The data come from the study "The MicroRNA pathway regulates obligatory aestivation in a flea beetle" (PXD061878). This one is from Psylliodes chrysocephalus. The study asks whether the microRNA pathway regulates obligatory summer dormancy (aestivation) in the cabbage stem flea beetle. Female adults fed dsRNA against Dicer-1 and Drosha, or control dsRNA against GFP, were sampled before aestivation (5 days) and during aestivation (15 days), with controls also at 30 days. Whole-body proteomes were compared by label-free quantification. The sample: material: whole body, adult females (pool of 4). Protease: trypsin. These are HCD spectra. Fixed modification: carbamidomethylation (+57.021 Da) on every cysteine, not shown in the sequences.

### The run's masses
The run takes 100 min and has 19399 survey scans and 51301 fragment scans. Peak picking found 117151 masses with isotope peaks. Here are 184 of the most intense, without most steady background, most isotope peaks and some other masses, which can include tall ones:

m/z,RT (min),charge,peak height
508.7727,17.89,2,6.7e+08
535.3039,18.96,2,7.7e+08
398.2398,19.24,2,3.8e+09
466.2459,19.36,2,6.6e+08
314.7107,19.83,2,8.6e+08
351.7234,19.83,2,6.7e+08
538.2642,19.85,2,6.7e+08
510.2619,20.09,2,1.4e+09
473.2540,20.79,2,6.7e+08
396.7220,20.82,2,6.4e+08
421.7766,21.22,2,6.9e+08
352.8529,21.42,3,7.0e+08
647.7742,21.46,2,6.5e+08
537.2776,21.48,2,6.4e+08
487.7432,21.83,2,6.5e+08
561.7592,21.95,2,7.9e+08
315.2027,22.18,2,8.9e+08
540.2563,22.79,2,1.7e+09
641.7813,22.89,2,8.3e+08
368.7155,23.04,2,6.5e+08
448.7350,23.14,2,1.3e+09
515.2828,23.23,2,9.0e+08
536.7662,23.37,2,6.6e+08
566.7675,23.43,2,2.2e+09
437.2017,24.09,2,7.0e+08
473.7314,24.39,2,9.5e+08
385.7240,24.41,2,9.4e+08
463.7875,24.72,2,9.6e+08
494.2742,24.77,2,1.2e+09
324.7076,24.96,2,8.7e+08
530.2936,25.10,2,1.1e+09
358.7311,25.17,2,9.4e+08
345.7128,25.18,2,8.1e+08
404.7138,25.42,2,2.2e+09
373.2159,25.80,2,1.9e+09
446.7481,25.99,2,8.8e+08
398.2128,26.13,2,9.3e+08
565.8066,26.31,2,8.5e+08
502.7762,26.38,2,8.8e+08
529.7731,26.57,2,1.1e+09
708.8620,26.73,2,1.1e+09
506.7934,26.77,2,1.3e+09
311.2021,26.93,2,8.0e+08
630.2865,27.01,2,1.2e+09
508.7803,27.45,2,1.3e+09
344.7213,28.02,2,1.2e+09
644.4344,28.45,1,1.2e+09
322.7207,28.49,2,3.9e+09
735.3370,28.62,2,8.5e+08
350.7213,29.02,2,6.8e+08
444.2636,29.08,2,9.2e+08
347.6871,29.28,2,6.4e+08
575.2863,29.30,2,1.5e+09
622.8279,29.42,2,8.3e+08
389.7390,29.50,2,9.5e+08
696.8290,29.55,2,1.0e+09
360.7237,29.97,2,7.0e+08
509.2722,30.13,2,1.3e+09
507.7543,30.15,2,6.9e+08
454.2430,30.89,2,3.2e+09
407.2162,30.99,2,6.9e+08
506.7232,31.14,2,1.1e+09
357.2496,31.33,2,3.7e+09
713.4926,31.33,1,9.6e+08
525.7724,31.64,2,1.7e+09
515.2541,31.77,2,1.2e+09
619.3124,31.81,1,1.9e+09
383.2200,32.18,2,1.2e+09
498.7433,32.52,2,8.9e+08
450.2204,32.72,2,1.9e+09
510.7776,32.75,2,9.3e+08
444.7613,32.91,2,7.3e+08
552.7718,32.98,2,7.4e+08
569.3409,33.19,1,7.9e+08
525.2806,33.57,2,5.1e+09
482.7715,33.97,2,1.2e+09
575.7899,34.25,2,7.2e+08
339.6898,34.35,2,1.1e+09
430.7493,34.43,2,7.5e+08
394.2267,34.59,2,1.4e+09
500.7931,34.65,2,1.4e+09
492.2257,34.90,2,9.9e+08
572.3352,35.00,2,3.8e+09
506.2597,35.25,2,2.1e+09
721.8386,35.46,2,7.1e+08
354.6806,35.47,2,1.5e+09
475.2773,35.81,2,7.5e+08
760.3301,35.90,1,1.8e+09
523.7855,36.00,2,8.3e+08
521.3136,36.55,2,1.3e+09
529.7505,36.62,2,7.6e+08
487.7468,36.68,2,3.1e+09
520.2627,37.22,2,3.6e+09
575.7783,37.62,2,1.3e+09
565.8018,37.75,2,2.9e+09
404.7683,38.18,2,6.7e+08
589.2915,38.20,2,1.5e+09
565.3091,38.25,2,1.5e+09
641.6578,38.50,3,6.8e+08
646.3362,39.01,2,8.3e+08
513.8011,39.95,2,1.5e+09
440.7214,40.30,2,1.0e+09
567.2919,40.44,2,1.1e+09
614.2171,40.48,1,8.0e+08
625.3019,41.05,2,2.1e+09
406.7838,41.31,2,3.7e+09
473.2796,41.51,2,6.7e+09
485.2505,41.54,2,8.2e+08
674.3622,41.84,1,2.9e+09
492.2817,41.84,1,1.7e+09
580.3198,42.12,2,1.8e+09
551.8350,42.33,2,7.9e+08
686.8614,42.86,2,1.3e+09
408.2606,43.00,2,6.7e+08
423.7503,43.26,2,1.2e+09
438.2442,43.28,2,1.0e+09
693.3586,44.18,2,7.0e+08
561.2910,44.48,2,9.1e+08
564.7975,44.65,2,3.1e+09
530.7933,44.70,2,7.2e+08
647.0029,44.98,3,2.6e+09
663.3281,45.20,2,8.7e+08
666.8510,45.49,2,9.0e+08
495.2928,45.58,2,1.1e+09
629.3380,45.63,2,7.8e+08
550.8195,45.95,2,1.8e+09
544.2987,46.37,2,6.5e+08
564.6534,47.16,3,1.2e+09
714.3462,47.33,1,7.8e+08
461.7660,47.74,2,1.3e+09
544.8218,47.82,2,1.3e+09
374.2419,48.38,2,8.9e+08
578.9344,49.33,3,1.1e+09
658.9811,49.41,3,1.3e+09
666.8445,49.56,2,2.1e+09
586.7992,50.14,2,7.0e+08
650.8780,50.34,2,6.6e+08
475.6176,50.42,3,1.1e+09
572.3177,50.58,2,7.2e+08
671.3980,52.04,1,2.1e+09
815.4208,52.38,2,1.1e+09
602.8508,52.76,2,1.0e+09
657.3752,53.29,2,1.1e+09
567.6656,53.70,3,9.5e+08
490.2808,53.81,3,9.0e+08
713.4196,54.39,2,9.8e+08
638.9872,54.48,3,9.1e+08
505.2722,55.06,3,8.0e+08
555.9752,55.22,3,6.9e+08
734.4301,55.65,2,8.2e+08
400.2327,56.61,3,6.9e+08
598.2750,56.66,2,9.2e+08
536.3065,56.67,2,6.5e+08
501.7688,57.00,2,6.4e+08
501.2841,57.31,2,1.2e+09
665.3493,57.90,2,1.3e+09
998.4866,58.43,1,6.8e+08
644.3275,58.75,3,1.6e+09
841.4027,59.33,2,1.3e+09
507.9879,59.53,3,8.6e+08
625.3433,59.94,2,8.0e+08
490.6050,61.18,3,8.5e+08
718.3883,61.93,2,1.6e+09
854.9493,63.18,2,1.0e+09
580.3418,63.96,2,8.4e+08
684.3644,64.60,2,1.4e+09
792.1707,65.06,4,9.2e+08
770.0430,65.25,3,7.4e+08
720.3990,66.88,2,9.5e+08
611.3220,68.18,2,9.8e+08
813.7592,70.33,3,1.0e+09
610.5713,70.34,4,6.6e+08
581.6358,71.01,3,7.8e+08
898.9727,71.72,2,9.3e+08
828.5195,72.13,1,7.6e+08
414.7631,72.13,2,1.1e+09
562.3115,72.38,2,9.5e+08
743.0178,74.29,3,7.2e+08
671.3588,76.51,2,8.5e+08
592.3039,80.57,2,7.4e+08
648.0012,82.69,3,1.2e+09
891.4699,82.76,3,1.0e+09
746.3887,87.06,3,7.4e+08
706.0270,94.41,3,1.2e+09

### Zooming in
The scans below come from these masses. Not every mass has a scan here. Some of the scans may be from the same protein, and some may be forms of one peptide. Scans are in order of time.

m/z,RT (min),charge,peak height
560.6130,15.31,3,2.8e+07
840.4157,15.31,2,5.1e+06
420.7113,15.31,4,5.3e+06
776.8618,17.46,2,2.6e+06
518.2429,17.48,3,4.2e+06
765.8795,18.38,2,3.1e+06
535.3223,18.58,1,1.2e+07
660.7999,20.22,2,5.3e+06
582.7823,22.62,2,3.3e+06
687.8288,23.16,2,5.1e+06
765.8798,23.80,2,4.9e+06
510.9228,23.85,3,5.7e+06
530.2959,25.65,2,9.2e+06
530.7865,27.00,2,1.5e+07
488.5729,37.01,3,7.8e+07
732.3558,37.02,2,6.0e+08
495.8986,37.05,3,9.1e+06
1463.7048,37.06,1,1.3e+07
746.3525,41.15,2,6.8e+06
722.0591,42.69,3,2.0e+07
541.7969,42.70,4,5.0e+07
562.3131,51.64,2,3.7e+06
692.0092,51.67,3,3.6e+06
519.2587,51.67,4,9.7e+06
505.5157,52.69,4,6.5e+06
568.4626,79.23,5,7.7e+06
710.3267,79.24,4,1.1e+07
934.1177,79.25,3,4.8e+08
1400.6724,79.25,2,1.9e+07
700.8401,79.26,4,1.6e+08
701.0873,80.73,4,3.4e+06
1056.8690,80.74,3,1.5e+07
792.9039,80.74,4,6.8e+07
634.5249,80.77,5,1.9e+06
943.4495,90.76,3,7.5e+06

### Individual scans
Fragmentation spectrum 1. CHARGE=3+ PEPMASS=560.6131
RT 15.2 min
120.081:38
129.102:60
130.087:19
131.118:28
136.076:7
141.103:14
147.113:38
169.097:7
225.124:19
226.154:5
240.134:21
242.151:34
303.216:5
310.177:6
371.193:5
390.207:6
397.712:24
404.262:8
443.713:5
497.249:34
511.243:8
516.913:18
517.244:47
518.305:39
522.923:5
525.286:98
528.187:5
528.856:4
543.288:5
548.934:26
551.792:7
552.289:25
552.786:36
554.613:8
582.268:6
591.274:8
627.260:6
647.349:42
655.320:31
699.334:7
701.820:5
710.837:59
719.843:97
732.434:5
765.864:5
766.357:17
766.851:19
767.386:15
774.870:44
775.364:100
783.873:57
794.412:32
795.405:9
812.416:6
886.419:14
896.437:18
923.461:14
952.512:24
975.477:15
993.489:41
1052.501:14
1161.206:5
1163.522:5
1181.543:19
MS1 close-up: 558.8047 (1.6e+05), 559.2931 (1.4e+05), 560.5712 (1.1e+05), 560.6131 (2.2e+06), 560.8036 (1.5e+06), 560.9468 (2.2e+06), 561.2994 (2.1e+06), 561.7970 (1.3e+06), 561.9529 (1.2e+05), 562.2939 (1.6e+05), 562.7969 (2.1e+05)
Best match: IQEKEEEFENTRK (confidence 0.99)
From: Myosin heavy chain, muscle (PSYICH_LOCUS1747, A0A9P0CBR1)
Assigned peaks: y1 at 147.113, y2 at 303.216, y3 at 404.262, y4 at 518.305, y5 at 647.349, y6 at 794.412, y6++ at 397.712, y7 at 923.461, y8 at 1052.501, y9 at 1181.543, y9++ at 591.274, y10++ at 655.320, y11++ at 719.843, y12++ at 783.873, b2 at 242.151, b3 at 371.193, b7 at 886.419, b7++ at 443.713, b8++ at 517.244, y1-H2O at 129.102, y1-NH3 at 130.087, y9-H2O at 1163.522, y9-H2O++ at 582.268, y11-H2O++ at 710.837, y12-H2O++ at 774.870, y12-NH3++ at 775.364, b2-NH3 at 225.124, parent-H2O+++ at 554.613, immonium F at 120.081

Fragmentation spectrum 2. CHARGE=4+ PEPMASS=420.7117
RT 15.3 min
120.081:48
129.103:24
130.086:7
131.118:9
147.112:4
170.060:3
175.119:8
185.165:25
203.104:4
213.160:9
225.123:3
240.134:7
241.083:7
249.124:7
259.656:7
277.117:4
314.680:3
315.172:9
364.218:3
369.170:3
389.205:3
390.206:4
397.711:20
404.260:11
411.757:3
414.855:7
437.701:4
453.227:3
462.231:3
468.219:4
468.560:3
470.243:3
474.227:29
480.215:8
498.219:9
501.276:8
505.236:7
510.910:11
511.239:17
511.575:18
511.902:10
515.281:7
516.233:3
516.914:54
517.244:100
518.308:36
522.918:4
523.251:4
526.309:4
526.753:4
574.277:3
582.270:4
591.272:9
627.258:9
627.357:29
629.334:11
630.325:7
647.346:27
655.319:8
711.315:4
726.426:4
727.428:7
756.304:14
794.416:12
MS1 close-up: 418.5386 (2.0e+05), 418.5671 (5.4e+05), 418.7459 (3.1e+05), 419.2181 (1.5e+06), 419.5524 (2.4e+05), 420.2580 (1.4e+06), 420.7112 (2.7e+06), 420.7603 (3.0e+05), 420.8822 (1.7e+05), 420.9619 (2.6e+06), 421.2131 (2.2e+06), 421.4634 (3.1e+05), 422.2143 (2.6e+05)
Same neutral mass as scan 1, in a different charge state and at about the same time. Recurring here: scan 1's y1, y3, y4, y5, y6, y6++, y9++ and y10++.
Best match: IQEKEEEFENTRK (confidence 0.99)
From: Myosin heavy chain, muscle (PSYICH_LOCUS1747, A0A9P0CBR1)
Assigned peaks: y1 at 147.112, y3 at 404.260, y4 at 518.308, y4++ at 259.656, y5 at 647.346, y6 at 794.416, y6++ at 397.711, y7++ at 462.231, y8++ at 526.753, y9++ at 591.272, y10++ at 655.319, y12+++ at 522.918, b8++ at 517.244, y1-H2O at 129.103, y1-NH3 at 130.086, y4-NH3 at 501.276, y5-H2O at 629.334, y5-NH3 at 630.325, y5-H2O++ at 315.172, y7-H2O++ at 453.227, y9-H2O++ at 582.270, b2-NH3 at 225.123, internal EF-CO at 249.124, internal EF at 277.117, immonium F at 120.081, y12+++ M+1 at 523.251

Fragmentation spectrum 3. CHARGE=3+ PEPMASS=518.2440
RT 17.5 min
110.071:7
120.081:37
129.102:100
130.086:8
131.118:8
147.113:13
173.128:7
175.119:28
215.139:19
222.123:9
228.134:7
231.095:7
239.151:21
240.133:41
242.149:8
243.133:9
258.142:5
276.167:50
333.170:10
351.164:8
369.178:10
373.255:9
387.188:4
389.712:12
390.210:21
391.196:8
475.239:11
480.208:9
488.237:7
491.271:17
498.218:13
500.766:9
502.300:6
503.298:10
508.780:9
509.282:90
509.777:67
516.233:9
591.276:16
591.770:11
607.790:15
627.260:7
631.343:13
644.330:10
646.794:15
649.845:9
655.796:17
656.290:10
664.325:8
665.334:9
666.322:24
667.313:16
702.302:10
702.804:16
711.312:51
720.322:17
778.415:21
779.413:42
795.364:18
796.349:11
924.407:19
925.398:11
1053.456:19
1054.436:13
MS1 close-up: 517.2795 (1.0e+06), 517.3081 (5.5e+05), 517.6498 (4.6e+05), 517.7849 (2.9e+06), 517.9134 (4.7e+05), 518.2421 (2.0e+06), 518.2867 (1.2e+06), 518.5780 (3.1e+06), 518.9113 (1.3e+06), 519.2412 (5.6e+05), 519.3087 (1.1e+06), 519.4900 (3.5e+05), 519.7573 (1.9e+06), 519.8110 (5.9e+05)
Best match: IQ[Deamidated]EKEEEFENTR (confidence 0.95)
From: Myosin heavy chain, muscle (PSYICH_LOCUS1747, A0A9P0CBR1)
Assigned peaks: y1 at 175.119, y2 at 276.167, y3 at 390.210, y5 at 666.322, y6 at 795.364, y7 at 924.407, y8 at 1053.456, y9++ at 591.276, y10++ at 655.796, y11++ at 720.322, b2 at 243.133, y10-H2O++ at 646.794, y11-H2O++ at 711.312, a2 at 215.139, internal Q[Deamidated]EK-H2O at 369.178, internal Q[Deamidated]EK at 387.188, internal Q[Deamidated]EKE at 516.233, immonium F at 120.081

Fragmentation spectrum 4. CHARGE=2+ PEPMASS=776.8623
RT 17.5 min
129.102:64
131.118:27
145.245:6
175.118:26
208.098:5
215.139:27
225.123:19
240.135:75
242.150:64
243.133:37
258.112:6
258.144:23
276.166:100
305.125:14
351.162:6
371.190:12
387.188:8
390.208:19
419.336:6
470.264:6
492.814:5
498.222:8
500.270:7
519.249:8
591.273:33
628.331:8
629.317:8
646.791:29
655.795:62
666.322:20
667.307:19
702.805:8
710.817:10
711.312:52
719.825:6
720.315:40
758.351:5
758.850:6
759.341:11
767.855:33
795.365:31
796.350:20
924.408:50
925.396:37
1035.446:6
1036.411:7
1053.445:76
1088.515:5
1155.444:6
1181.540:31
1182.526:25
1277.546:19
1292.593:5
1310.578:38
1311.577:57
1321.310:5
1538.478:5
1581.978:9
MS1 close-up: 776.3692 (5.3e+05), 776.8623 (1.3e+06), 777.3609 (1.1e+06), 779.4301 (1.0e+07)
The same neutral mass as scan 3, in a different charge state and at about the same time. Shared peaks include that scan's y3, y5, y6, y7, y8, y9++, y10++ and y11++.
Best match: IQ[Deamidated]EKEEEFENTR (confidence 0.90); alternatively IQEKEEEFENTR picked at isotope +1 (confidence 0.05)
The extra dalton could be deamidation or an isotope peak.
From: Myosin heavy chain, muscle (PSYICH_LOCUS1747, A0A9P0CBR1)
Assigned peaks for the leading candidate: y1 at 175.118, y2 at 276.166, y3 at 390.208, y4 at 519.249, y5 at 666.322, y6 at 795.365, y7 at 924.408, y8 at 1053.445, y9 at 1181.540, y9++ at 591.273, y10 at 1310.578, y10++ at 655.795, y11++ at 720.315, b2 at 243.133, b4 at 500.270, b5 at 629.317, b6 at 758.351, b10 at 1277.546, y8-NH3 at 1036.411, y10-H2O++ at 646.791, y11-H2O++ at 711.312, b2-H2O at 225.123, a2 at 215.139, parent-H2O++ at 767.855, internal EK-H2O at 240.135, internal EK at 258.144, internal Q[Deamidated]EK at 387.188, y10 M+1 at 1311.577

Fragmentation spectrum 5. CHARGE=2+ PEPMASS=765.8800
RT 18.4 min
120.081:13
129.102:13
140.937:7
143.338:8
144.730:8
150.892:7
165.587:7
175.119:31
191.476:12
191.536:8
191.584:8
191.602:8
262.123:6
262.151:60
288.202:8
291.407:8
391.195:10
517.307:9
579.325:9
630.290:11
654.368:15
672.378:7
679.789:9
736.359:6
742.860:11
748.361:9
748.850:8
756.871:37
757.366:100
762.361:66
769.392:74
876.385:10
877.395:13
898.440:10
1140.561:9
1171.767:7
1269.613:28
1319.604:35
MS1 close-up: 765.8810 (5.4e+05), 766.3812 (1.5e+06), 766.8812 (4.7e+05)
Best match: RANALQN[Deamidated]ELEESR (confidence 0.99)
From: Myosin heavy chain, muscle (PSYICH_LOCUS1747, A0A9P0CBR1)
Assigned peaks: y1 at 175.119, y2 at 262.151, y3 at 391.195, y6 at 762.361, y7 at 877.395, b6 at 654.368, b7 at 769.392, b8 at 898.440, b10 at 1140.561, b11 at 1269.613, parent-H2O++ at 756.871, parent-NH3++ at 757.366

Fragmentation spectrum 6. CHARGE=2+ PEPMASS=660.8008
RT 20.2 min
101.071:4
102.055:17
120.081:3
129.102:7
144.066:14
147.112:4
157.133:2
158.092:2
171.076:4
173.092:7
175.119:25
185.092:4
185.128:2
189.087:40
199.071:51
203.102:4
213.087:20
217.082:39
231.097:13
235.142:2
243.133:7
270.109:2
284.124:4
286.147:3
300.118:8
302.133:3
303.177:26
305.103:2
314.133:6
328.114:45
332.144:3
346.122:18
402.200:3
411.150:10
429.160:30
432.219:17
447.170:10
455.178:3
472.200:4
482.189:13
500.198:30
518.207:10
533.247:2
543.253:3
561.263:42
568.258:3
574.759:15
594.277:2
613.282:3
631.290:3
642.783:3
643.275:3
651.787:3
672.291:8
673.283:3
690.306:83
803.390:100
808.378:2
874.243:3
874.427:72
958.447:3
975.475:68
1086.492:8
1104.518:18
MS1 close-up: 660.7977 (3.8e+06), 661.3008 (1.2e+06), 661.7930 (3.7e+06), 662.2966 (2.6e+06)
Best match: DTQ[Deamidated]TALEEEQR (confidence 0.99)
From: Myosin heavy chain, muscle (PSYICH_LOCUS1747, A0A9P0CBR1)
Assigned peaks: y1 at 175.119, y2 at 303.177, y3 at 432.219, y4 at 561.263, y5 at 690.306, y6 at 803.390, y6++ at 402.200, y7 at 874.427, y8 at 975.475, y9 at 1104.518, b2 at 217.082, b3 at 346.122, b4 at 447.170, b5 at 518.207, b6 at 631.290, y1-NH3 at 158.092, y4-H2O at 543.253, y5-H2O at 672.291, y5-NH3 at 673.283, y8-NH3 at 958.447, y10-H2O++ at 594.277, b2-H2O at 199.071, b3-H2O at 328.114, b4-H2O at 429.160, b5-H2O at 500.198, b6-H2O at 613.282, a2 at 189.087, internal AL-CO at 157.133, internal TA at 173.092, internal AL at 185.128, internal TQ[Deamidated]-CO at 203.102, internal TQ[Deamidated]-H2O at 213.087, internal TQ[Deamidated] at 231.097, internal LE at 243.133, internal Q[Deamidated]TA-H2O at 284.124, internal Q[Deamidated]TA at 302.133, internal TQ[Deamidated]T-H2O at 314.133, internal TQ[Deamidated]T at 332.144, immonium Q at 101.071, immonium E at 102.055

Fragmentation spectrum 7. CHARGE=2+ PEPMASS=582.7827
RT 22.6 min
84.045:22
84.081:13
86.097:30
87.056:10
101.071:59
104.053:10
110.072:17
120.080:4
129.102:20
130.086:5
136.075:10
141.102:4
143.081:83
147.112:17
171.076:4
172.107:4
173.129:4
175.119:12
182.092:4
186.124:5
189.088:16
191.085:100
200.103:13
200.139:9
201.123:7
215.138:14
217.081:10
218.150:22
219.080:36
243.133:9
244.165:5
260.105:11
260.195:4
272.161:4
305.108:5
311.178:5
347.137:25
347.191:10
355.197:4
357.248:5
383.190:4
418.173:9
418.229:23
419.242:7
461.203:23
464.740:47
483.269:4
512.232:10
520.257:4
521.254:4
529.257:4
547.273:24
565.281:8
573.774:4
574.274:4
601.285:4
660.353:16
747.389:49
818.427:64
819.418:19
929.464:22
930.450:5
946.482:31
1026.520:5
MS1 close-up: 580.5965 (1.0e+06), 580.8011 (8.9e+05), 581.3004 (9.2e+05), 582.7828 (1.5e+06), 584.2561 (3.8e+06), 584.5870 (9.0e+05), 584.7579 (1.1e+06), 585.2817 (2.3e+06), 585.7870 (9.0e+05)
Best match: SMQASLEAEAK (confidence 0.99)
From: Myosin heavy chain, muscle (PSYICH_LOCUS1747, A0A9P0CBR1)
Assigned peaks: y1 at 147.112, y2 at 218.150, y3 at 347.191, y4 at 418.229, y5 at 547.273, y6 at 660.353, y7 at 747.389, y8 at 818.427, y9 at 946.482, b2 at 219.080, b3 at 347.137, b4 at 418.173, y1-H2O at 129.102, y1-NH3 at 130.086, y2-H2O at 200.139, y2-NH3 at 201.123, y5-H2O at 529.257, y9-NH3 at 929.464, y9-H2O++ at 464.740, a2 at 191.085, parent-H2O++ at 573.774, parent-NH3++ at 574.274, internal QA-CO at 172.107, internal QA at 200.103, internal LE-CO at 215.138, internal LE at 243.133, internal MQ at 260.105, internal ASL at 272.161, immonium E-H2O at 84.045, immonium K-NH3 at 84.081, immonium L/I at 86.097, immonium Q at 101.071, immonium M at 104.053

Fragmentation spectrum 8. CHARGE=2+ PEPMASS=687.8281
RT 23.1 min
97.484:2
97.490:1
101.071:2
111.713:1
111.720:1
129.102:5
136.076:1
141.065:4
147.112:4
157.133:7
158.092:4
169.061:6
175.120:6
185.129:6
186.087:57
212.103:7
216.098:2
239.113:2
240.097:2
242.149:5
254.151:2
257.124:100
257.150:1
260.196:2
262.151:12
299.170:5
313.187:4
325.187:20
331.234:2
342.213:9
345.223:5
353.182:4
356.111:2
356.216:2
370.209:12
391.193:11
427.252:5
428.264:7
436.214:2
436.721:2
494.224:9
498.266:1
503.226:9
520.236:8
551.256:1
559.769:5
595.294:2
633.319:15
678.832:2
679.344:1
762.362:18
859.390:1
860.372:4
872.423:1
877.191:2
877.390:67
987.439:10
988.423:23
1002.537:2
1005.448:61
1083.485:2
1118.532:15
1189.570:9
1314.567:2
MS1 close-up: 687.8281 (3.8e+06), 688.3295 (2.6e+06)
Against scan 5, the neutral mass is about 156.10 Da lighter. Recurring here: scan 5's y1, y2, y3, y6 and y7. Shifted by that mass: scan 5's b6 to 498.266 (b5 here).
Best match: ANALQN[Deamidated]ELEESR (confidence 0.99)
From: Myosin heavy chain, muscle (PSYICH_LOCUS1747, A0A9P0CBR1)
Assigned peaks: y1 at 175.120, y2 at 262.151, y3 at 391.193, y4 at 520.236, y5 at 633.319, y6 at 762.362, y7 at 877.390, y8 at 1005.448, y8++ at 503.226, y9 at 1118.532, y9++ at 559.769, y10 at 1189.570, b2 at 186.087, b3 at 257.124, b4 at 370.209, b5 at 498.266, y8-H2O at 987.439, y8-NH3 at 988.423, y8-H2O++ at 494.224, y9-NH3++ at 551.256, b2-NH3 at 169.061, b3-H2O at 239.113, b3-NH3 at 240.097, b4-NH3 at 353.182, a2 at 158.092, a4 at 342.213, internal AL-CO at 157.133, internal AL at 185.129, internal LQ at 242.149, internal NAL at 299.170, internal ALQ at 313.187, immonium Q at 101.071

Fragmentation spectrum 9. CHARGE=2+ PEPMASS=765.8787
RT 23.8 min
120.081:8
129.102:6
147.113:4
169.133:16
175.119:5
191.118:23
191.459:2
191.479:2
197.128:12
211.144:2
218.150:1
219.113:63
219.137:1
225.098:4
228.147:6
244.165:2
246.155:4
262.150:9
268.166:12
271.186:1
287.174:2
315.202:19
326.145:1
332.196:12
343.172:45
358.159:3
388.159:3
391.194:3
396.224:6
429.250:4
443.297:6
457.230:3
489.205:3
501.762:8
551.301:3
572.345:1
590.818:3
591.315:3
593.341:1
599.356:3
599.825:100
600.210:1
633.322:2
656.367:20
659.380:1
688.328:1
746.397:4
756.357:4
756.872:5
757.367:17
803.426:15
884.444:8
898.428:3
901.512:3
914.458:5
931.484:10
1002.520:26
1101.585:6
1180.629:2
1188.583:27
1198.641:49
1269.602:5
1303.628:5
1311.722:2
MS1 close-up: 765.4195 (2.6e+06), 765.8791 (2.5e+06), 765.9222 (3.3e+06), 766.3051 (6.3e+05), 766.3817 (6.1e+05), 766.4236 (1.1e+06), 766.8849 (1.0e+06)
Same precursor as scan 5, but 5 min later. A modification may sit on another residue here, which would move the fragments between the two sites. Shared peaks include that scan's b8, b11, y1, y2 and y3.
Best match: RAN[Deamidated]ALQNELEESR (confidence 0.99)
From: Myosin heavy chain, muscle (PSYICH_LOCUS1747, A0A9P0CBR1)
Assigned peaks: y1 at 175.119, y2 at 262.150, y3 at 391.194, y5 at 633.322, y10 at 1188.583, y11 at 1303.628, b2 at 228.147, b3 at 343.172, b8 at 898.428, b11 at 1269.602, b3-NH3 at 326.145, parent-H2O++ at 756.872, parent-NH3++ at 757.367

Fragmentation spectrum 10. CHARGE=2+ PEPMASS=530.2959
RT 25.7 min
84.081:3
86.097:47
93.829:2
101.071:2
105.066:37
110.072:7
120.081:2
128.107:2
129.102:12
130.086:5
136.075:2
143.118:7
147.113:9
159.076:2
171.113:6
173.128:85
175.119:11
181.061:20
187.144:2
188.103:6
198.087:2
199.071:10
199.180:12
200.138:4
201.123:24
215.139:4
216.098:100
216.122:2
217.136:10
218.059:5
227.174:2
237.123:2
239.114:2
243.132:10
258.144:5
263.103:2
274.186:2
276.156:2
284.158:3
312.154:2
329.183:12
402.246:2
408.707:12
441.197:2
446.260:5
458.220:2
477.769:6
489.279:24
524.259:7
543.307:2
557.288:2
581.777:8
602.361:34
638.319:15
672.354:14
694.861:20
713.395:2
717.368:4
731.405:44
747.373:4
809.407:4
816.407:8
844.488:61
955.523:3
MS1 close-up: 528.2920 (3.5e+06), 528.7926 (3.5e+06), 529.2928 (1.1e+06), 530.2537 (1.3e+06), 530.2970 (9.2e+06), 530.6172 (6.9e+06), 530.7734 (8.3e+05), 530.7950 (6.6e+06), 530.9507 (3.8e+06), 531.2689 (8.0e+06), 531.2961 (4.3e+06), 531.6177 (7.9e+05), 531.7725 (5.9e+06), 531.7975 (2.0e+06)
Best match: SQLELSQVR (confidence 0.99)
From: Myosin heavy chain, muscle (PSYICH_LOCUS1747, A0A9P0CBR1)
Assigned peaks: y1 at 175.119, y2 at 274.186, y3 at 402.246, y4 at 489.279, y5 at 602.361, y6 at 731.405, y7 at 844.488, b2 at 216.098, b3 at 329.183, b4 at 458.220, y6-H2O at 713.395, y8-NH3 at 955.523, y8-H2O++ at 477.769, b2-H2O at 198.087, b2-NH3 at 199.071, b3-NH3 at 312.154, b4-NH3 at 441.197, a2 at 188.103, internal LS-CO at 173.128, internal LS at 201.123, internal LE-CO at 215.139, internal LE at 243.132, immonium L/I at 86.097, immonium Q at 101.071

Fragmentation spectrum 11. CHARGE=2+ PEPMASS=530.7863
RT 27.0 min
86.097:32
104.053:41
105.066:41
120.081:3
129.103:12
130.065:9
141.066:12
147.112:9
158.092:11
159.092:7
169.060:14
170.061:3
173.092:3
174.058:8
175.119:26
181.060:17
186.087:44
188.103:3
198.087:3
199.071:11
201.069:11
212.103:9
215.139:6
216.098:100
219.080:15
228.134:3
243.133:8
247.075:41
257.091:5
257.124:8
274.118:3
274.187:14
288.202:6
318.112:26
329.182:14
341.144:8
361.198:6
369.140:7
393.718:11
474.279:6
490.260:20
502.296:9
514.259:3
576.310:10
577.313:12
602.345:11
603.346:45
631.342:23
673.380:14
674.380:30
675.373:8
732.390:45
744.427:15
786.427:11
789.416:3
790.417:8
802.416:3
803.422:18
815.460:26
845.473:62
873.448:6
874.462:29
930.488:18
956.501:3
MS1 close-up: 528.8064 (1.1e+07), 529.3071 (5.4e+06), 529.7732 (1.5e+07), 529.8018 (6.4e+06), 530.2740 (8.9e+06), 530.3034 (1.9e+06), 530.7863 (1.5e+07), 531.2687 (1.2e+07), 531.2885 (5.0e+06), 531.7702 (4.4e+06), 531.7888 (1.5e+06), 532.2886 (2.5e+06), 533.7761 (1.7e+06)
Compared with scan 10, this peptide measures about 0.98 Da heavier. Shared peaks include that scan's b2, b3, y1 and y2. Moved by the same mass: that scan's y4 to 490.260, y5 to 603.346, y6 to 732.390, y7 to 845.473.
Best match: SQLELSQ[Deamidated]VR (confidence 0.98)
From: Myosin heavy chain, muscle (PSYICH_LOCUS1747, A0A9P0CBR1)
Assigned peaks: y1 at 175.119, y2 at 274.187, y4 at 490.260, y5 at 603.346, y6 at 732.390, y7 at 845.473, b2 at 216.098, b3 at 329.182, y1-NH3 at 158.092, y8-NH3 at 956.501, b2-H2O at 198.087, b2-NH3 at 199.071, a2 at 188.103, immonium L/I at 86.097

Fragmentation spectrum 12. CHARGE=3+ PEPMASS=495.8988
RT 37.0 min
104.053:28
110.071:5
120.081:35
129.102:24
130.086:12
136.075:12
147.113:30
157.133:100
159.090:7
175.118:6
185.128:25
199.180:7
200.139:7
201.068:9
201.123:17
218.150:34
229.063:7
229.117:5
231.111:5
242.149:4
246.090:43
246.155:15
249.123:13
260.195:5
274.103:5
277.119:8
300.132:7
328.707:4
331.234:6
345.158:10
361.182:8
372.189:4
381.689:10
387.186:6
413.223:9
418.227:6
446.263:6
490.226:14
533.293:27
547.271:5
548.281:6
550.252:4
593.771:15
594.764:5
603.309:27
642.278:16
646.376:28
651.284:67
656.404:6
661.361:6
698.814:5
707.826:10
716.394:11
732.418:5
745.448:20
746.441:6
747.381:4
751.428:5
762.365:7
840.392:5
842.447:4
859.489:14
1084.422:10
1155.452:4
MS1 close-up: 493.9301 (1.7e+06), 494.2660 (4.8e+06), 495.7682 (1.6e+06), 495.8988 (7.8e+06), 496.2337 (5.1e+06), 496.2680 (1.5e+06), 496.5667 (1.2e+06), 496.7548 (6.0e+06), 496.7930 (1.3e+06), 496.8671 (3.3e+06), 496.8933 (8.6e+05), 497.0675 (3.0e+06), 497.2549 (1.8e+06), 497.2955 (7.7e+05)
Best match: no reliable match

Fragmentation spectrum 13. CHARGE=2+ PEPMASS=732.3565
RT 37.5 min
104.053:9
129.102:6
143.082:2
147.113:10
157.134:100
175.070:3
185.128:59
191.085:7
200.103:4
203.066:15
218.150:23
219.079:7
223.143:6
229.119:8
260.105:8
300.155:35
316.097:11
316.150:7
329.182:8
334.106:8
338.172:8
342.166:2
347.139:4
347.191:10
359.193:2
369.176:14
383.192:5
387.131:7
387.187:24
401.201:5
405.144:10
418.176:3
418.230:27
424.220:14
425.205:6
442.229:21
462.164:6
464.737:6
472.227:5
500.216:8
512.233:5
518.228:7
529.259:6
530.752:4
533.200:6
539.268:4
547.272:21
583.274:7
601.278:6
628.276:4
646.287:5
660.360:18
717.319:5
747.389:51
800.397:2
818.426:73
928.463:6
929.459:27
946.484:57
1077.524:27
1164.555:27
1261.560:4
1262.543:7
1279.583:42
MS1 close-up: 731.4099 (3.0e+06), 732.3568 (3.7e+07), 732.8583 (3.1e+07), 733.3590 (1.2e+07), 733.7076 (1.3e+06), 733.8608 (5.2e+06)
Compared with scan 7, the neutral mass is about 299.15 Da heavier. The peaks in common include that scan's y2, y3, y4, y5, y6, y7, y8 and y9. Moved by the same mass: scan 7's b2 to 518.228 (b5 here), b3 to 646.287 (b6 here), b4 to 717.319 (b7 here).
Best match: ALDSMQASLEAEAK (confidence 0.99)
From: Myosin heavy chain, muscle (PSYICH_LOCUS1747, A0A9P0CBR1)
Assigned peaks: y1 at 147.113, y2 at 218.150, y3 at 347.191, y4 at 418.230, y5 at 547.272, y6 at 660.360, y7 at 747.389, y8 at 818.426, y9 at 946.484, y10 at 1077.524, y10++ at 539.268, y11 at 1164.555, y12 at 1279.583, b2 at 185.128, b3 at 300.155, b4 at 387.187, b5 at 518.228, b6 at 646.287, b7 at 717.319, y1-H2O at 129.102, y3-H2O at 329.182, y4-NH3 at 401.201, y5-H2O at 529.259, y9-NH3 at 929.459, y9-H2O++ at 464.737, y10-NH3++ at 530.752, b4-H2O at 369.176, b5-H2O at 500.216, b6-H2O at 628.276, a2 at 157.134, a4 at 359.193, internal DS-CO at 175.070, internal SM-CO at 191.085, internal QA at 200.103, internal DS at 203.066, internal SM at 219.079, internal LD at 229.119, internal MQ at 260.105, internal DSM-H2O at 316.097, internal LDS at 316.150, internal DSM at 334.106, internal SMQ at 347.139, internal SMQA at 418.176, internal DSMQ at 462.164, immonium M at 104.053

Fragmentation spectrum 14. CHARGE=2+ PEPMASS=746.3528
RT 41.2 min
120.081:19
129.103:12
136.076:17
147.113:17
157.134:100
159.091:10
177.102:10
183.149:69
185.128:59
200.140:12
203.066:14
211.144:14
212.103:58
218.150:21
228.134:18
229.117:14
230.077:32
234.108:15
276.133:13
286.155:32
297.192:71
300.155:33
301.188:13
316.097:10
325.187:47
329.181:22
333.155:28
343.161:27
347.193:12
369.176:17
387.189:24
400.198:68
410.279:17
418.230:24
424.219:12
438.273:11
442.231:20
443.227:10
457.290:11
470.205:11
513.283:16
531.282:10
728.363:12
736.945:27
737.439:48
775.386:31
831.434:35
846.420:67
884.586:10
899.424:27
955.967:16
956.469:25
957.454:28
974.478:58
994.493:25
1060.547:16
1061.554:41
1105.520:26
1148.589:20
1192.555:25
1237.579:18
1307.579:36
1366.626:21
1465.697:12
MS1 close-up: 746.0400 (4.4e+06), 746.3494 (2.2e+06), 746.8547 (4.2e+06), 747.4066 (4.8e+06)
Against scan 13, this peptide measures about 27.99 Da heavier. Shared peaks include that scan's b2, b3, b4, y1, y2, y3 and y4. Moved by the same mass: that scan's y7 to 775.386, y8 to 846.420, y9 to 974.478, y10 to 1105.520, y11 to 1192.555.
Best match: ALDSMQAS[Formyl]LEAEAK (confidence 0.85); alternatively none of these (confidence 0.15)
From: Myosin heavy chain, muscle (PSYICH_LOCUS1747, A0A9P0CBR1)
Assigned peaks: y1 at 147.113, y2 at 218.150, y3 at 347.193, y4 at 418.230, y7 at 775.386, y8 at 846.420, y9 at 974.478, y10 at 1105.520, y11 at 1192.555, y12 at 1307.579, b2 at 185.128, b3 at 300.155, b4 at 387.189, y1-H2O at 129.103, y2-H2O at 200.140, y3-H2O at 329.181, y9-H2O at 956.469, y9-NH3 at 957.454, b4-H2O at 369.176, a2 at 157.134

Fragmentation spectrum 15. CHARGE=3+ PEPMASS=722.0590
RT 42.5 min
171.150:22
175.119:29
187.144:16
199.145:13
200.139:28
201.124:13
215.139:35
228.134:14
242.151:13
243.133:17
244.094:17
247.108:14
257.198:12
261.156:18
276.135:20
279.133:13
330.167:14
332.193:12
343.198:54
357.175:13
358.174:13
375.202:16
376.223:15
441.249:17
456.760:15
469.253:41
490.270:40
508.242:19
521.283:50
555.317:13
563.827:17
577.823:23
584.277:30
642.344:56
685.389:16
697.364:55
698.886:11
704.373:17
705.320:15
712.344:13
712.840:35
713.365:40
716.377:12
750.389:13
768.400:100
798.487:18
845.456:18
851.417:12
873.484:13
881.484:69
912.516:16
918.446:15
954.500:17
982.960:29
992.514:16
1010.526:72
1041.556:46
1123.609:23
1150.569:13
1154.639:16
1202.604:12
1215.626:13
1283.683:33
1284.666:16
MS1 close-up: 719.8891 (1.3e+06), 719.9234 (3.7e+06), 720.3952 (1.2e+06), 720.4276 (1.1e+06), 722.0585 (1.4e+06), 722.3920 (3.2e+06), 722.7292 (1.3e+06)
Best match: KKLEADINELEIALDHANK (confidence 0.99)
From: Myosin heavy chain, muscle (PSYICH_LOCUS1747, A0A9P0CBR1)
Assigned peaks: y2 at 261.156, y3 at 332.193, y4 at 469.253, y5 at 584.277, y6 at 697.364, y7 at 768.400, y8 at 881.484, y8++ at 441.249, y9 at 1010.526, y10 at 1123.609, b2 at 257.198, b6 at 685.389, b6++ at 343.198, b8 at 912.516, b8++ at 456.760, b9 at 1041.556, b9++ at 521.283, b10 at 1154.639, b10++ at 577.823, b11 at 1283.683, b11++ at 642.344, b12++ at 698.886, y7-H2O at 750.389, y9-H2O at 992.514, parent-NH3+++ at 716.377, internal IN-CO at 200.139, internal LE-CO at 215.139, internal IN at 228.134, internal LE at 243.133, internal NE at 244.094, internal INE at 357.175

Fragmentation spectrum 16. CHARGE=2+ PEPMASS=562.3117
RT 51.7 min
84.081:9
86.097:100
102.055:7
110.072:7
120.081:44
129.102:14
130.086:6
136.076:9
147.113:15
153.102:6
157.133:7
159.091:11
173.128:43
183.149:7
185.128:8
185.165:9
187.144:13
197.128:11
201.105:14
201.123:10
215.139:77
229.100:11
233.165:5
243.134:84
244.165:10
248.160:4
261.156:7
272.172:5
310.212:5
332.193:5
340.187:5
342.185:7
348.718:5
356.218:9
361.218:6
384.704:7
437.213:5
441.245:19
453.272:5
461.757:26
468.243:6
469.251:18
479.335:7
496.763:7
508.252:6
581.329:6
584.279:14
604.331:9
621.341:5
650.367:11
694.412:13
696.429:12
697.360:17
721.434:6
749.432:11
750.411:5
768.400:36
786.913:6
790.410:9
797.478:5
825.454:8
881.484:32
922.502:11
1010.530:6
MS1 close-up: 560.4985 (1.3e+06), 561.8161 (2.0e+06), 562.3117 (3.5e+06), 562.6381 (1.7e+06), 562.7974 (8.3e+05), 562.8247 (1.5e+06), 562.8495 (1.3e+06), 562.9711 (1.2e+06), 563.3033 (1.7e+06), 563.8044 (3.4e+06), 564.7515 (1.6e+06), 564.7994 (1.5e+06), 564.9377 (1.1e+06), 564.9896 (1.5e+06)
Relative to scan 15, the neutral mass is about 1040.55 Da lighter. The peaks in common include that scan's y3, y4, y5, y6, y7, y8, y8++ and y9. Shifted by that mass: that scan's b11 to 243.134 (b2 here).
Best match: LEIALDHANK (confidence 0.99)
From: Myosin heavy chain, muscle (PSYICH_LOCUS1747, A0A9P0CBR1)
Assigned peaks: y1 at 147.113, y2 at 261.156, y3 at 332.193, y4 at 469.251, y5 at 584.279, y6 at 697.360, y7 at 768.400, y7++ at 384.704, y8 at 881.484, y8++ at 441.245, y9 at 1010.530, b2 at 243.134, b3 at 356.218, y1-H2O at 129.102, y1-NH3 at 130.086, y9-H2O++ at 496.763, a2 at 215.139, internal IA-CO at 157.133, internal IA at 185.128, internal ALDH at 437.213, immonium K-NH3 at 84.081, immonium L/I at 86.097, immonium E at 102.055, immonium H at 110.072

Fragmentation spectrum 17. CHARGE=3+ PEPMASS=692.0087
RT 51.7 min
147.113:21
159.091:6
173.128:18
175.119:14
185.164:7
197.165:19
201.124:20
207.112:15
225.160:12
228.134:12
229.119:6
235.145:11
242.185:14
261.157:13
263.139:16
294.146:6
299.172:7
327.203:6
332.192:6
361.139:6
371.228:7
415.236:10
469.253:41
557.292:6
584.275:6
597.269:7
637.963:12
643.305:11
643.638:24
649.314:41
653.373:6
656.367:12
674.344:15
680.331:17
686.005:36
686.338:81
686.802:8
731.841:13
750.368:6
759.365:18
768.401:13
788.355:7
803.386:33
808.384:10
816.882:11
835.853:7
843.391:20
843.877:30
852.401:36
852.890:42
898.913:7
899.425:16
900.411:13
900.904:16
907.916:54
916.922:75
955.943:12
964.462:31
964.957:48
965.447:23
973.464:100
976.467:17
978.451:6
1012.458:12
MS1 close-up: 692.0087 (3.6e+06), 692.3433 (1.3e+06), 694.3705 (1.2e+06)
Compared with scan 15, the neutral mass is about 90.15 Da lighter. The peaks in common include scan 15's y2, y3, y4, y5 and y7. Moved by the same mass, divided by the ion's charge: that scan's b11++ to 597.269 (b10++ here).
Best match: KLEADINELEIALDHANK with a calcium ion in place of two protons (+37.947 Da) (unlocalised) (confidence 0.90)
From: Myosin heavy chain, muscle (PSYICH_LOCUS1747, A0A9P0CBR1)
Assigned peaks: y1 at 147.113, y2 at 261.157, y3 at 332.192, y4 at 469.253, y5 at 584.275, y7 at 768.401, y13++ at 759.365, y14++ at 816.882, y15++ at 852.401, y16++ at 916.922, y17++ at 973.464, y17+++ at 649.314, b2 at 242.185, b3 at 371.228, b5 at 557.292, b10++ at 597.269, b14++ at 803.386, b17++ at 964.462, y6-NH3 at 680.331, y13-H2O++ at 750.368, y15-H2O++ at 843.391, y15-NH3++ at 843.877, y16-H2O++ at 907.916, y17-NH3++ at 964.957, b2-NH3 at 225.160, b16-NH3++ at 898.913, b17-NH3++ at 955.943, parent-H2O+++ at 686.005, parent-NH3+++ at 686.338, internal DI-CO at 201.124, internal IN at 228.134, internal DI at 229.119

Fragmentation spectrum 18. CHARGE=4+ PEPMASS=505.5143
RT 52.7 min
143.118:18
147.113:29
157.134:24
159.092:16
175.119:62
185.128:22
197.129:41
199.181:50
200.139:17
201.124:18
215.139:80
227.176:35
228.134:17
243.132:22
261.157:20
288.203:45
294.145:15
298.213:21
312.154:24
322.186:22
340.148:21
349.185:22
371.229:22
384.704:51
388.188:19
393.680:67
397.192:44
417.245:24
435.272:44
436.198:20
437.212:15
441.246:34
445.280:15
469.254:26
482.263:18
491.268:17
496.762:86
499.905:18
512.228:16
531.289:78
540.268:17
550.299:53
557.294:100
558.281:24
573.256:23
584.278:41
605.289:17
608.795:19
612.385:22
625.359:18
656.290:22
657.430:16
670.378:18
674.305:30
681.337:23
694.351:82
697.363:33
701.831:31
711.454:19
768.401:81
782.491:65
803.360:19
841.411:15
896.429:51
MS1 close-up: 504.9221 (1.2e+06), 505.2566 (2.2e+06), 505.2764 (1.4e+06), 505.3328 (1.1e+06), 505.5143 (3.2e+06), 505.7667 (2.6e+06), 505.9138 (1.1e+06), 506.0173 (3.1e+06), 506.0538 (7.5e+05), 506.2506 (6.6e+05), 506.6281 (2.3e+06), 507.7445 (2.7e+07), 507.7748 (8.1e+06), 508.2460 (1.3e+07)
Relative to scan 17, the neutral mass is about 54.98 Da lighter. Recurring here: scan 17's b3, b5, y1, y2, y4, y5 and y7.
Best match: KLEADIN[Ammonia-loss]ELEIALDHANK (confidence 0.70); alternatively none of these (confidence 0.30)
From: Myosin heavy chain, muscle (PSYICH_LOCUS1747, A0A9P0CBR1), if the peptide is right
Assigned peaks: y1 at 147.113, y2 at 261.157, y4 at 469.254, y5 at 584.278, y6 at 697.363, y6++ at 349.185, y7 at 768.401, y7++ at 384.704, y8++ at 441.246, b3 at 371.229, b5 at 557.294, b6 at 670.378, b8 at 896.429, y9-H2O++ at 496.762, b5-NH3 at 540.268, internal IAL at 298.213, internal IN[Ammonia-loss]E at 340.148, internal ALDH at 437.212

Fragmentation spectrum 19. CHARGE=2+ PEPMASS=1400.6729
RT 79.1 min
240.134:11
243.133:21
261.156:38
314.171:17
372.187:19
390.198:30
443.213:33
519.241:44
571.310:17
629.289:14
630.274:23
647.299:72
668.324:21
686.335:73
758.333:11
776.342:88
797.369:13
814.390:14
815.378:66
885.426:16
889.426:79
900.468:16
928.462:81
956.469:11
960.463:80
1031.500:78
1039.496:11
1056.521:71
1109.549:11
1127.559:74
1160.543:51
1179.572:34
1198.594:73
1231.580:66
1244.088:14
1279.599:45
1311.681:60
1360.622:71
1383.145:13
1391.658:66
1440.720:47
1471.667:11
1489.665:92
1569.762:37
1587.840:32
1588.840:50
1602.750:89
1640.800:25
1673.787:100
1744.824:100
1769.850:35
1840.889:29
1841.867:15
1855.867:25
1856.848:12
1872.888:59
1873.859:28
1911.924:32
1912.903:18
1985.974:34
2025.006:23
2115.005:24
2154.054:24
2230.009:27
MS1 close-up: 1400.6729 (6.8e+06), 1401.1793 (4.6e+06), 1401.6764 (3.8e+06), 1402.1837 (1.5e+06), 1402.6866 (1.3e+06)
Best match: LEAEKDELQAALEEAEAALEQEENK (confidence 0.99)
From: Myosin heavy chain, muscle (PSYICH_LOCUS1747, A0A9P0CBR1)
Assigned peaks: y2 at 261.156, y3 at 390.198, y4 at 519.241, y5 at 647.299, y6 at 776.342, y7 at 889.426, y8 at 960.463, y9 at 1031.500, y10 at 1160.543, y11 at 1231.580, y12 at 1360.622, y13 at 1489.665, y14 at 1602.750, y15 at 1673.787, y16 at 1744.824, y17 at 1872.888, y18 at 1985.974, y19 at 2115.005, y21++ at 1179.572, y22++ at 1244.088, y23++ at 1279.599, b2 at 243.133, b3 at 314.171, b4 at 443.213, b5 at 571.310, b6 at 686.335, b7 at 815.378, b8 at 928.462, b9 at 1056.521, b10 at 1127.559, b11 at 1198.594, b12 at 1311.681, b13 at 1440.720, b14 at 1569.762, b15 at 1640.800, b16 at 1769.850, b16++ at 885.426, b17 at 1840.889, b18 at 1911.924, b18++ at 956.469, b19 at 2025.006, b20 at 2154.054, y3-H2O at 372.187, y5-H2O at 629.289, y5-NH3 at 630.274, y6-H2O at 758.333, y13-H2O at 1471.667, y17-NH3 at 1855.867, b6-H2O at 668.324, b7-H2O at 797.369, b9-NH3 at 1039.496, b10-H2O at 1109.549, a8 at 900.468, parent-H2O++ at 1391.658

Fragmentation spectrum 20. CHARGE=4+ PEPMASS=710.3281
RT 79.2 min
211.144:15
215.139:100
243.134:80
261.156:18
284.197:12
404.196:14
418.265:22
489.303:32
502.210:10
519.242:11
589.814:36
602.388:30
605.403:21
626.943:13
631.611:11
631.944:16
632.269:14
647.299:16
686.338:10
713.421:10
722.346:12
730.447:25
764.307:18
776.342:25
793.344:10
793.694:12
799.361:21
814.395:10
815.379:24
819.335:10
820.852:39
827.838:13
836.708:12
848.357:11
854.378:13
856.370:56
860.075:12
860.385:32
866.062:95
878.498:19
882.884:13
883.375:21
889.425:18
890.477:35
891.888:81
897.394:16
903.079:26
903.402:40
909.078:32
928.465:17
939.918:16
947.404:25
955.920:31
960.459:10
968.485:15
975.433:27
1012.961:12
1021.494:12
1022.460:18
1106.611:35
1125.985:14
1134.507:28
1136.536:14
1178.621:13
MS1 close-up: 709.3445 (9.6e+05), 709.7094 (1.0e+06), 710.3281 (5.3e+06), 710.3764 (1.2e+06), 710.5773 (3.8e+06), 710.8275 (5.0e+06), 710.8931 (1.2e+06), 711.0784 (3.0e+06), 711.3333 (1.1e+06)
Relative to scan 19, the neutral mass is about 37.95 Da heavier. Shared peaks include that scan's b7, b8, y2, y4, y5, y6, y7 and y8. Moved by the same mass, divided by the ion's charge: that scan's b18++ to 975.433.
Best match: LEAEKDELQAALEEAEAALEQEENK with a potassium ion in place of a proton (+37.956 Da) (unlocalised) (confidence 0.90)
From: Myosin heavy chain, muscle (PSYICH_LOCUS1747, A0A9P0CBR1)
Assigned peaks: y2 at 261.156, y4 at 519.242, y5 at 647.299, y6 at 776.342, y7 at 889.425, y8 at 960.459, y13++ at 764.307, y14++ at 820.852, y15++ at 856.370, y16++ at 891.888, y17++ at 955.920, y20++ at 1134.507, y21+++ at 799.361, y23+++ at 866.062, y24+++ at 909.078, b2 at 243.134, b6 at 686.338, b7 at 815.379, b8 at 928.465, b17++ at 939.918, b18++ at 975.433, y4-NH3 at 502.210, y16-H2O++ at 882.884, y16-NH3++ at 883.375, y17-NH3++ at 947.404, y20-NH3++ at 1125.985, a2 at 215.139

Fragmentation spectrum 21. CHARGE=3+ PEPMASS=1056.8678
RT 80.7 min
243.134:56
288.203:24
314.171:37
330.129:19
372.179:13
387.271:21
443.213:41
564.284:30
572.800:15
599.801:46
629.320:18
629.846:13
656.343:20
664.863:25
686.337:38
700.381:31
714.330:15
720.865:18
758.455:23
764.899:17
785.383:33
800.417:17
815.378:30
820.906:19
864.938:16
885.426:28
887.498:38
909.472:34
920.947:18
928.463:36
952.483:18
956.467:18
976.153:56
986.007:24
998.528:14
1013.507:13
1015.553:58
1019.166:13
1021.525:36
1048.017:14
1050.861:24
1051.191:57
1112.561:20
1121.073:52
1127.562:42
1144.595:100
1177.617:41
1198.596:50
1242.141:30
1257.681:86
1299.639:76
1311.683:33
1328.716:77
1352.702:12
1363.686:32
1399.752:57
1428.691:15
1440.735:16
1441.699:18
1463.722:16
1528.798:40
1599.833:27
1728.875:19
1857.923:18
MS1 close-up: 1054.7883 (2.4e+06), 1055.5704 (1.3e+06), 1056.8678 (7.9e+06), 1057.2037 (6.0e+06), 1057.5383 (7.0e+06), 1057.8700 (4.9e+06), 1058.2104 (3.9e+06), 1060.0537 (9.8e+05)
Relative to scan 19, this peptide measures about 368.25 Da heavier. Recurring here: scan 19's b7, b8, b10, b11, b12, b13, b16++ and b18++. Shifted by that mass: scan 19's y3 to 758.455 (y6 here), y4 to 887.498 (y7 here), y5 to 1015.553 (y8 here), y6 to 1144.595 (y9 here), y7 to 1257.681 (y10 here).
Best match: LEAEKDELQAALEEAEAALEQEENKVLR (confidence 0.99)
From: Myosin heavy chain, muscle (PSYICH_LOCUS1747, A0A9P0CBR1)
Assigned peaks: y2 at 288.203, y3 at 387.271, y6 at 758.455, y7 at 887.498, y8 at 1015.553, y9 at 1144.595, y9++ at 572.800, y10 at 1257.681, y11 at 1328.716, y11++ at 664.863, y12 at 1399.752, y12++ at 700.381, y13 at 1528.798, y13++ at 764.899, y14 at 1599.833, y14++ at 800.417, y15 at 1728.875, y15++ at 864.938, y16 at 1857.923, y17++ at 986.007, y18++ at 1021.525, y20++ at 1121.073, y21++ at 1177.617, y22++ at 1242.141, y23++ at 1299.639, y24++ at 1363.686, y25+++ at 952.483, y26+++ at 976.153, b2 at 243.134, b3 at 314.171, b4 at 443.213, b6 at 686.337, b7 at 815.378, b8 at 928.463, b10 at 1127.562, b10++ at 564.284, b11 at 1198.596, b11++ at 599.801, b12 at 1311.683, b12++ at 656.343, b13 at 1440.735, b13++ at 720.865, b14++ at 785.383, b15++ at 820.906, b16++ at 885.426, b17++ at 920.947, b18++ at 956.467, y8-NH3 at 998.528, y20-NH3++ at 1112.561, parent-H2O+++ at 1050.861, parent-NH3+++ at 1051.191, internal EAE at 330.129, internal LEE at 372.179

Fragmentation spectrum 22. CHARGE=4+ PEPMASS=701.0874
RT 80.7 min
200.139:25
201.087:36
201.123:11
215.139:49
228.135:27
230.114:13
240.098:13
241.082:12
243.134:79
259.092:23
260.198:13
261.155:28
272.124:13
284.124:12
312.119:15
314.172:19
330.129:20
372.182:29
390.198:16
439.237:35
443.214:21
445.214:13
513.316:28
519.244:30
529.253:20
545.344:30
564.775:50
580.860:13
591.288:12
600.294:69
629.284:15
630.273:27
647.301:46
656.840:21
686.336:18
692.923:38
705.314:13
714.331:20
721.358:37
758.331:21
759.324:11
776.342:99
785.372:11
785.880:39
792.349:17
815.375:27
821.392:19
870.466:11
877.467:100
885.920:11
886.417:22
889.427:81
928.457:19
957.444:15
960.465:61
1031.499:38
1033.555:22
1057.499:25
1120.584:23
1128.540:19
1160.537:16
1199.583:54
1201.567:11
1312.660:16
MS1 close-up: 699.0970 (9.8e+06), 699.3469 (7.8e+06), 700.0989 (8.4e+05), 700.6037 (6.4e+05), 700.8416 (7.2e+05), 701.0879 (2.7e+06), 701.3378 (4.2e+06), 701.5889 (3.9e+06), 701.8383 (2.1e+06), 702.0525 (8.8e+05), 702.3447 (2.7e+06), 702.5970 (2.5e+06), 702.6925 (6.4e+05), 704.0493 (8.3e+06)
Relative to scan 19, this peptide measures about 0.99 Da heavier. The peaks in common include scan 19's y3, y4, y5, y6, y7, y8, y9 and y10. Shifted by that mass, divided by the ion's charge: that scan's b9 to 1057.499, b10 to 1128.540, b11 to 1199.583, b12 to 1312.660, b16++ to 885.920.
Best match: LEAEKDELQ[Deamidated]AALEEAEAALEQEENK (confidence 0.99)
From: Myosin heavy chain, muscle (PSYICH_LOCUS1747, A0A9P0CBR1)
Assigned peaks: y2 at 261.155, y3 at 390.198, y4 at 519.244, y5 at 647.301, y6 at 776.342, y7 at 889.427, y7++ at 445.214, y8 at 960.465, y9 at 1031.499, y10 at 1160.537, b2 at 243.134, b3 at 314.172, b4 at 443.214, b6 at 686.336, b7 at 815.375, b8 at 928.457, b9 at 1057.499, b9++ at 529.253, b10 at 1128.540, b10++ at 564.775, b11 at 1199.583, b11++ at 600.294, b12 at 1312.660, b12++ at 656.840, b13++ at 721.358, b14++ at 785.880, b15++ at 821.392, b16++ at 885.920, y3-H2O at 372.182, y5-H2O at 629.284, y5-NH3 at 630.273, y6-H2O at 758.331, y6-NH3 at 759.324, b11-H2O++ at 591.288, a2 at 215.139, internal EA at 201.087, internal EE-H2O at 241.082, internal EE at 259.092, internal Q[Deamidated]AA at 272.124, internal EAE-H2O at 312.119, internal EAE at 330.129, b16++ M+1 at 886.417

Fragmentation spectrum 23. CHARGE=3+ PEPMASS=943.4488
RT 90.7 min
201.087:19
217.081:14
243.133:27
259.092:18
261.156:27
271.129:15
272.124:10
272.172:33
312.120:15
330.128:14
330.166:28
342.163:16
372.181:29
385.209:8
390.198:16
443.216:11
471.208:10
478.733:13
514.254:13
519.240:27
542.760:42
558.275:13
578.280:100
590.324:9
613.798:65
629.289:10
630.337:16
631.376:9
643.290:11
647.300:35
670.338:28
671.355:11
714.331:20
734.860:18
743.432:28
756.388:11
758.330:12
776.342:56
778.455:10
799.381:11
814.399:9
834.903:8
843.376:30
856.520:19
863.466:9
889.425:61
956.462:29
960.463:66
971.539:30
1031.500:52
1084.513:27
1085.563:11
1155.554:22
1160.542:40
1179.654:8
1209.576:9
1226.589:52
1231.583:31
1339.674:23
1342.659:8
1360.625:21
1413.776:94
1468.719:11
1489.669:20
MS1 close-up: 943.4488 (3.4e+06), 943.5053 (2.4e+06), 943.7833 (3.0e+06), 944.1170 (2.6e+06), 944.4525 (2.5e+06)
Best match: [Formyl]-LEAEKDELQAALEEAEAALEQEENK (confidence 0.40); alternatively none of these (confidence 0.60)
From: Myosin heavy chain, muscle (PSYICH_LOCUS1747, A0A9P0CBR1), if the peptide is right
Assigned peaks: y2 at 261.156, y3 at 390.198, y4 at 519.240, y5 at 647.300, y6 at 776.342, y7 at 889.425, y8 at 960.463, y9 at 1031.500, y10 at 1160.542, y11 at 1231.583, y12 at 1360.625, y13 at 1489.669, b2 at 271.129, b3 at 342.163, b4 at 471.208, b6 at 714.331, b7 at 843.376, b8 at 956.462, b8++ at 478.733, b9 at 1084.513, b9++ at 542.760, b10 at 1155.554, b10++ at 578.280, b11 at 1226.589, b11++ at 613.798, b12 at 1339.674, b12++ at 670.338, b13 at 1468.719, b13++ at 734.860, b14++ at 799.381, b15++ at 834.903, y5-H2O at 629.289, y6-H2O at 758.330, a2 at 243.133, a4 at 443.216, internal EA at 201.087, internal EE at 259.092, internal AEA at 272.124, internal EAE-H2O at 312.120, internal EAE at 330.128, internal AALE at 385.209

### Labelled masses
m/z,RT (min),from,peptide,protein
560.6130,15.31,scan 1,IQEKEEEFENTRK,"Myosin heavy chain, muscle (A0A9P0CBR1)"
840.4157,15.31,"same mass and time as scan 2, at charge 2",IQEKEEEFENTRK,"Myosin heavy chain, muscle (A0A9P0CBR1)"
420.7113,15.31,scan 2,IQEKEEEFENTRK,"Myosin heavy chain, muscle (A0A9P0CBR1)"
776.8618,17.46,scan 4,IQ[Deamidated]EKEEEFENTR,"Myosin heavy chain, muscle (A0A9P0CBR1)"
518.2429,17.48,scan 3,IQ[Deamidated]EKEEEFENTR,"Myosin heavy chain, muscle (A0A9P0CBR1)"
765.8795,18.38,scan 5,RANALQN[Deamidated]ELEESR,"Myosin heavy chain, muscle (A0A9P0CBR1)"
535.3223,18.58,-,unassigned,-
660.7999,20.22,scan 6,DTQ[Deamidated]TALEEEQR,"Myosin heavy chain, muscle (A0A9P0CBR1)"
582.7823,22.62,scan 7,SMQASLEAEAK,"Myosin heavy chain, muscle (A0A9P0CBR1)"
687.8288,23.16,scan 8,ANALQN[Deamidated]ELEESR,"Myosin heavy chain, muscle (A0A9P0CBR1)"
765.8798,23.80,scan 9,RAN[Deamidated]ALQNELEESR,"Myosin heavy chain, muscle (A0A9P0CBR1)"
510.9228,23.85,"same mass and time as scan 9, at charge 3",RAN[Deamidated]ALQNELEESR,"Myosin heavy chain, muscle (A0A9P0CBR1)"
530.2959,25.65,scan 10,SQLELSQVR,"Myosin heavy chain, muscle (A0A9P0CBR1)"
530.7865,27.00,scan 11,SQLELSQ[Deamidated]VR,"Myosin heavy chain, muscle (A0A9P0CBR1)"
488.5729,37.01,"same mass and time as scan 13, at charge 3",ALDSMQASLEAEAK,"Myosin heavy chain, muscle (A0A9P0CBR1)"
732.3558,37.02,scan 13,ALDSMQASLEAEAK,"Myosin heavy chain, muscle (A0A9P0CBR1)"
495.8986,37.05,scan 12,unassigned,-
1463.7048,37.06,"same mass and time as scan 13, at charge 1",ALDSMQASLEAEAK,"Myosin heavy chain, muscle (A0A9P0CBR1)"
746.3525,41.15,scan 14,ALDSMQAS[Formyl]LEAEAK,"Myosin heavy chain, muscle (A0A9P0CBR1)"
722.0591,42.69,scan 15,KKLEADINELEIALDHANK,"Myosin heavy chain, muscle (A0A9P0CBR1)"
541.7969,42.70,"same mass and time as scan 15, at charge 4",KKLEADINELEIALDHANK,"Myosin heavy chain, muscle (A0A9P0CBR1)"
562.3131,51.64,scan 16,LEIALDHANK,"Myosin heavy chain, muscle (A0A9P0CBR1)"
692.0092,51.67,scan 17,KLEADINELEIALDHANK with a calcium ion in place of two protons (+37.947 Da); the site is not settled,"Myosin heavy chain, muscle (A0A9P0CBR1)"
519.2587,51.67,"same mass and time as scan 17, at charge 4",KLEADINELEIALDHANK with a calcium ion in place of two protons (+37.947 Da); the site is not settled,"Myosin heavy chain, muscle (A0A9P0CBR1)"
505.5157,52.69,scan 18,KLEADIN[Ammonia-loss]ELEIALDHANK (uncertain),"Myosin heavy chain, muscle (A0A9P0CBR1), if the peptide is right"
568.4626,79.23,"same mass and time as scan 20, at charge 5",LEAEKDELQAALEEAEAALEQEENK + a potassium ion in place of a proton (+37.956 Da) (site open),"Myosin heavy chain, muscle (A0A9P0CBR1)"
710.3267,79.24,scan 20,"LEAEKDELQAALEEAEAALEQEENK and a potassium ion in place of a proton (+37.956 Da), position not fixed by the fragments","Myosin heavy chain, muscle (A0A9P0CBR1)"
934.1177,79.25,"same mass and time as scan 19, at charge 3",LEAEKDELQAALEEAEAALEQEENK,"Myosin heavy chain, muscle (A0A9P0CBR1)"
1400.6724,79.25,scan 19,LEAEKDELQAALEEAEAALEQEENK,"Myosin heavy chain, muscle (A0A9P0CBR1)"
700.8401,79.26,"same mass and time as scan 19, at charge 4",LEAEKDELQAALEEAEAALEQEENK,"Myosin heavy chain, muscle (A0A9P0CBR1)"
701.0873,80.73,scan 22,LEAEKDELQ[Deamidated]AALEEAEAALEQEENK,"Myosin heavy chain, muscle (A0A9P0CBR1)"
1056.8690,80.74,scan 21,LEAEKDELQAALEEAEAALEQEENKVLR,"Myosin heavy chain, muscle (A0A9P0CBR1)"
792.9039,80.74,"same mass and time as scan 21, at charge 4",LEAEKDELQAALEEAEAALEQEENKVLR,"Myosin heavy chain, muscle (A0A9P0CBR1)"
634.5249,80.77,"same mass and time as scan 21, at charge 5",LEAEKDELQAALEEAEAALEQEENKVLR,"Myosin heavy chain, muscle (A0A9P0CBR1)"
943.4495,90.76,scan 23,[Formyl]-LEAEKDELQAALEEAEAALEQEENK (only a guess),"Myosin heavy chain, muscle (A0A9P0CBR1), if the peptide is right"

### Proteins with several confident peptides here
- Scans 1, 2, 3, 4, 5, 6, 7, 8, 9, 10, 11, 13, 14, 15, 16, 17, 19, 20, 21 and 22: 13 peptides of Myosin heavy chain, muscle (PSYICH_LOCUS1747, A0A9P0CBR1). These scans cover residues 1530-1566, 1573-1585, 1590-1603, 1613-1631, 1649-1659 and 1674-1686 of its 1962 residues. Scans 18 and 23 may belong here too.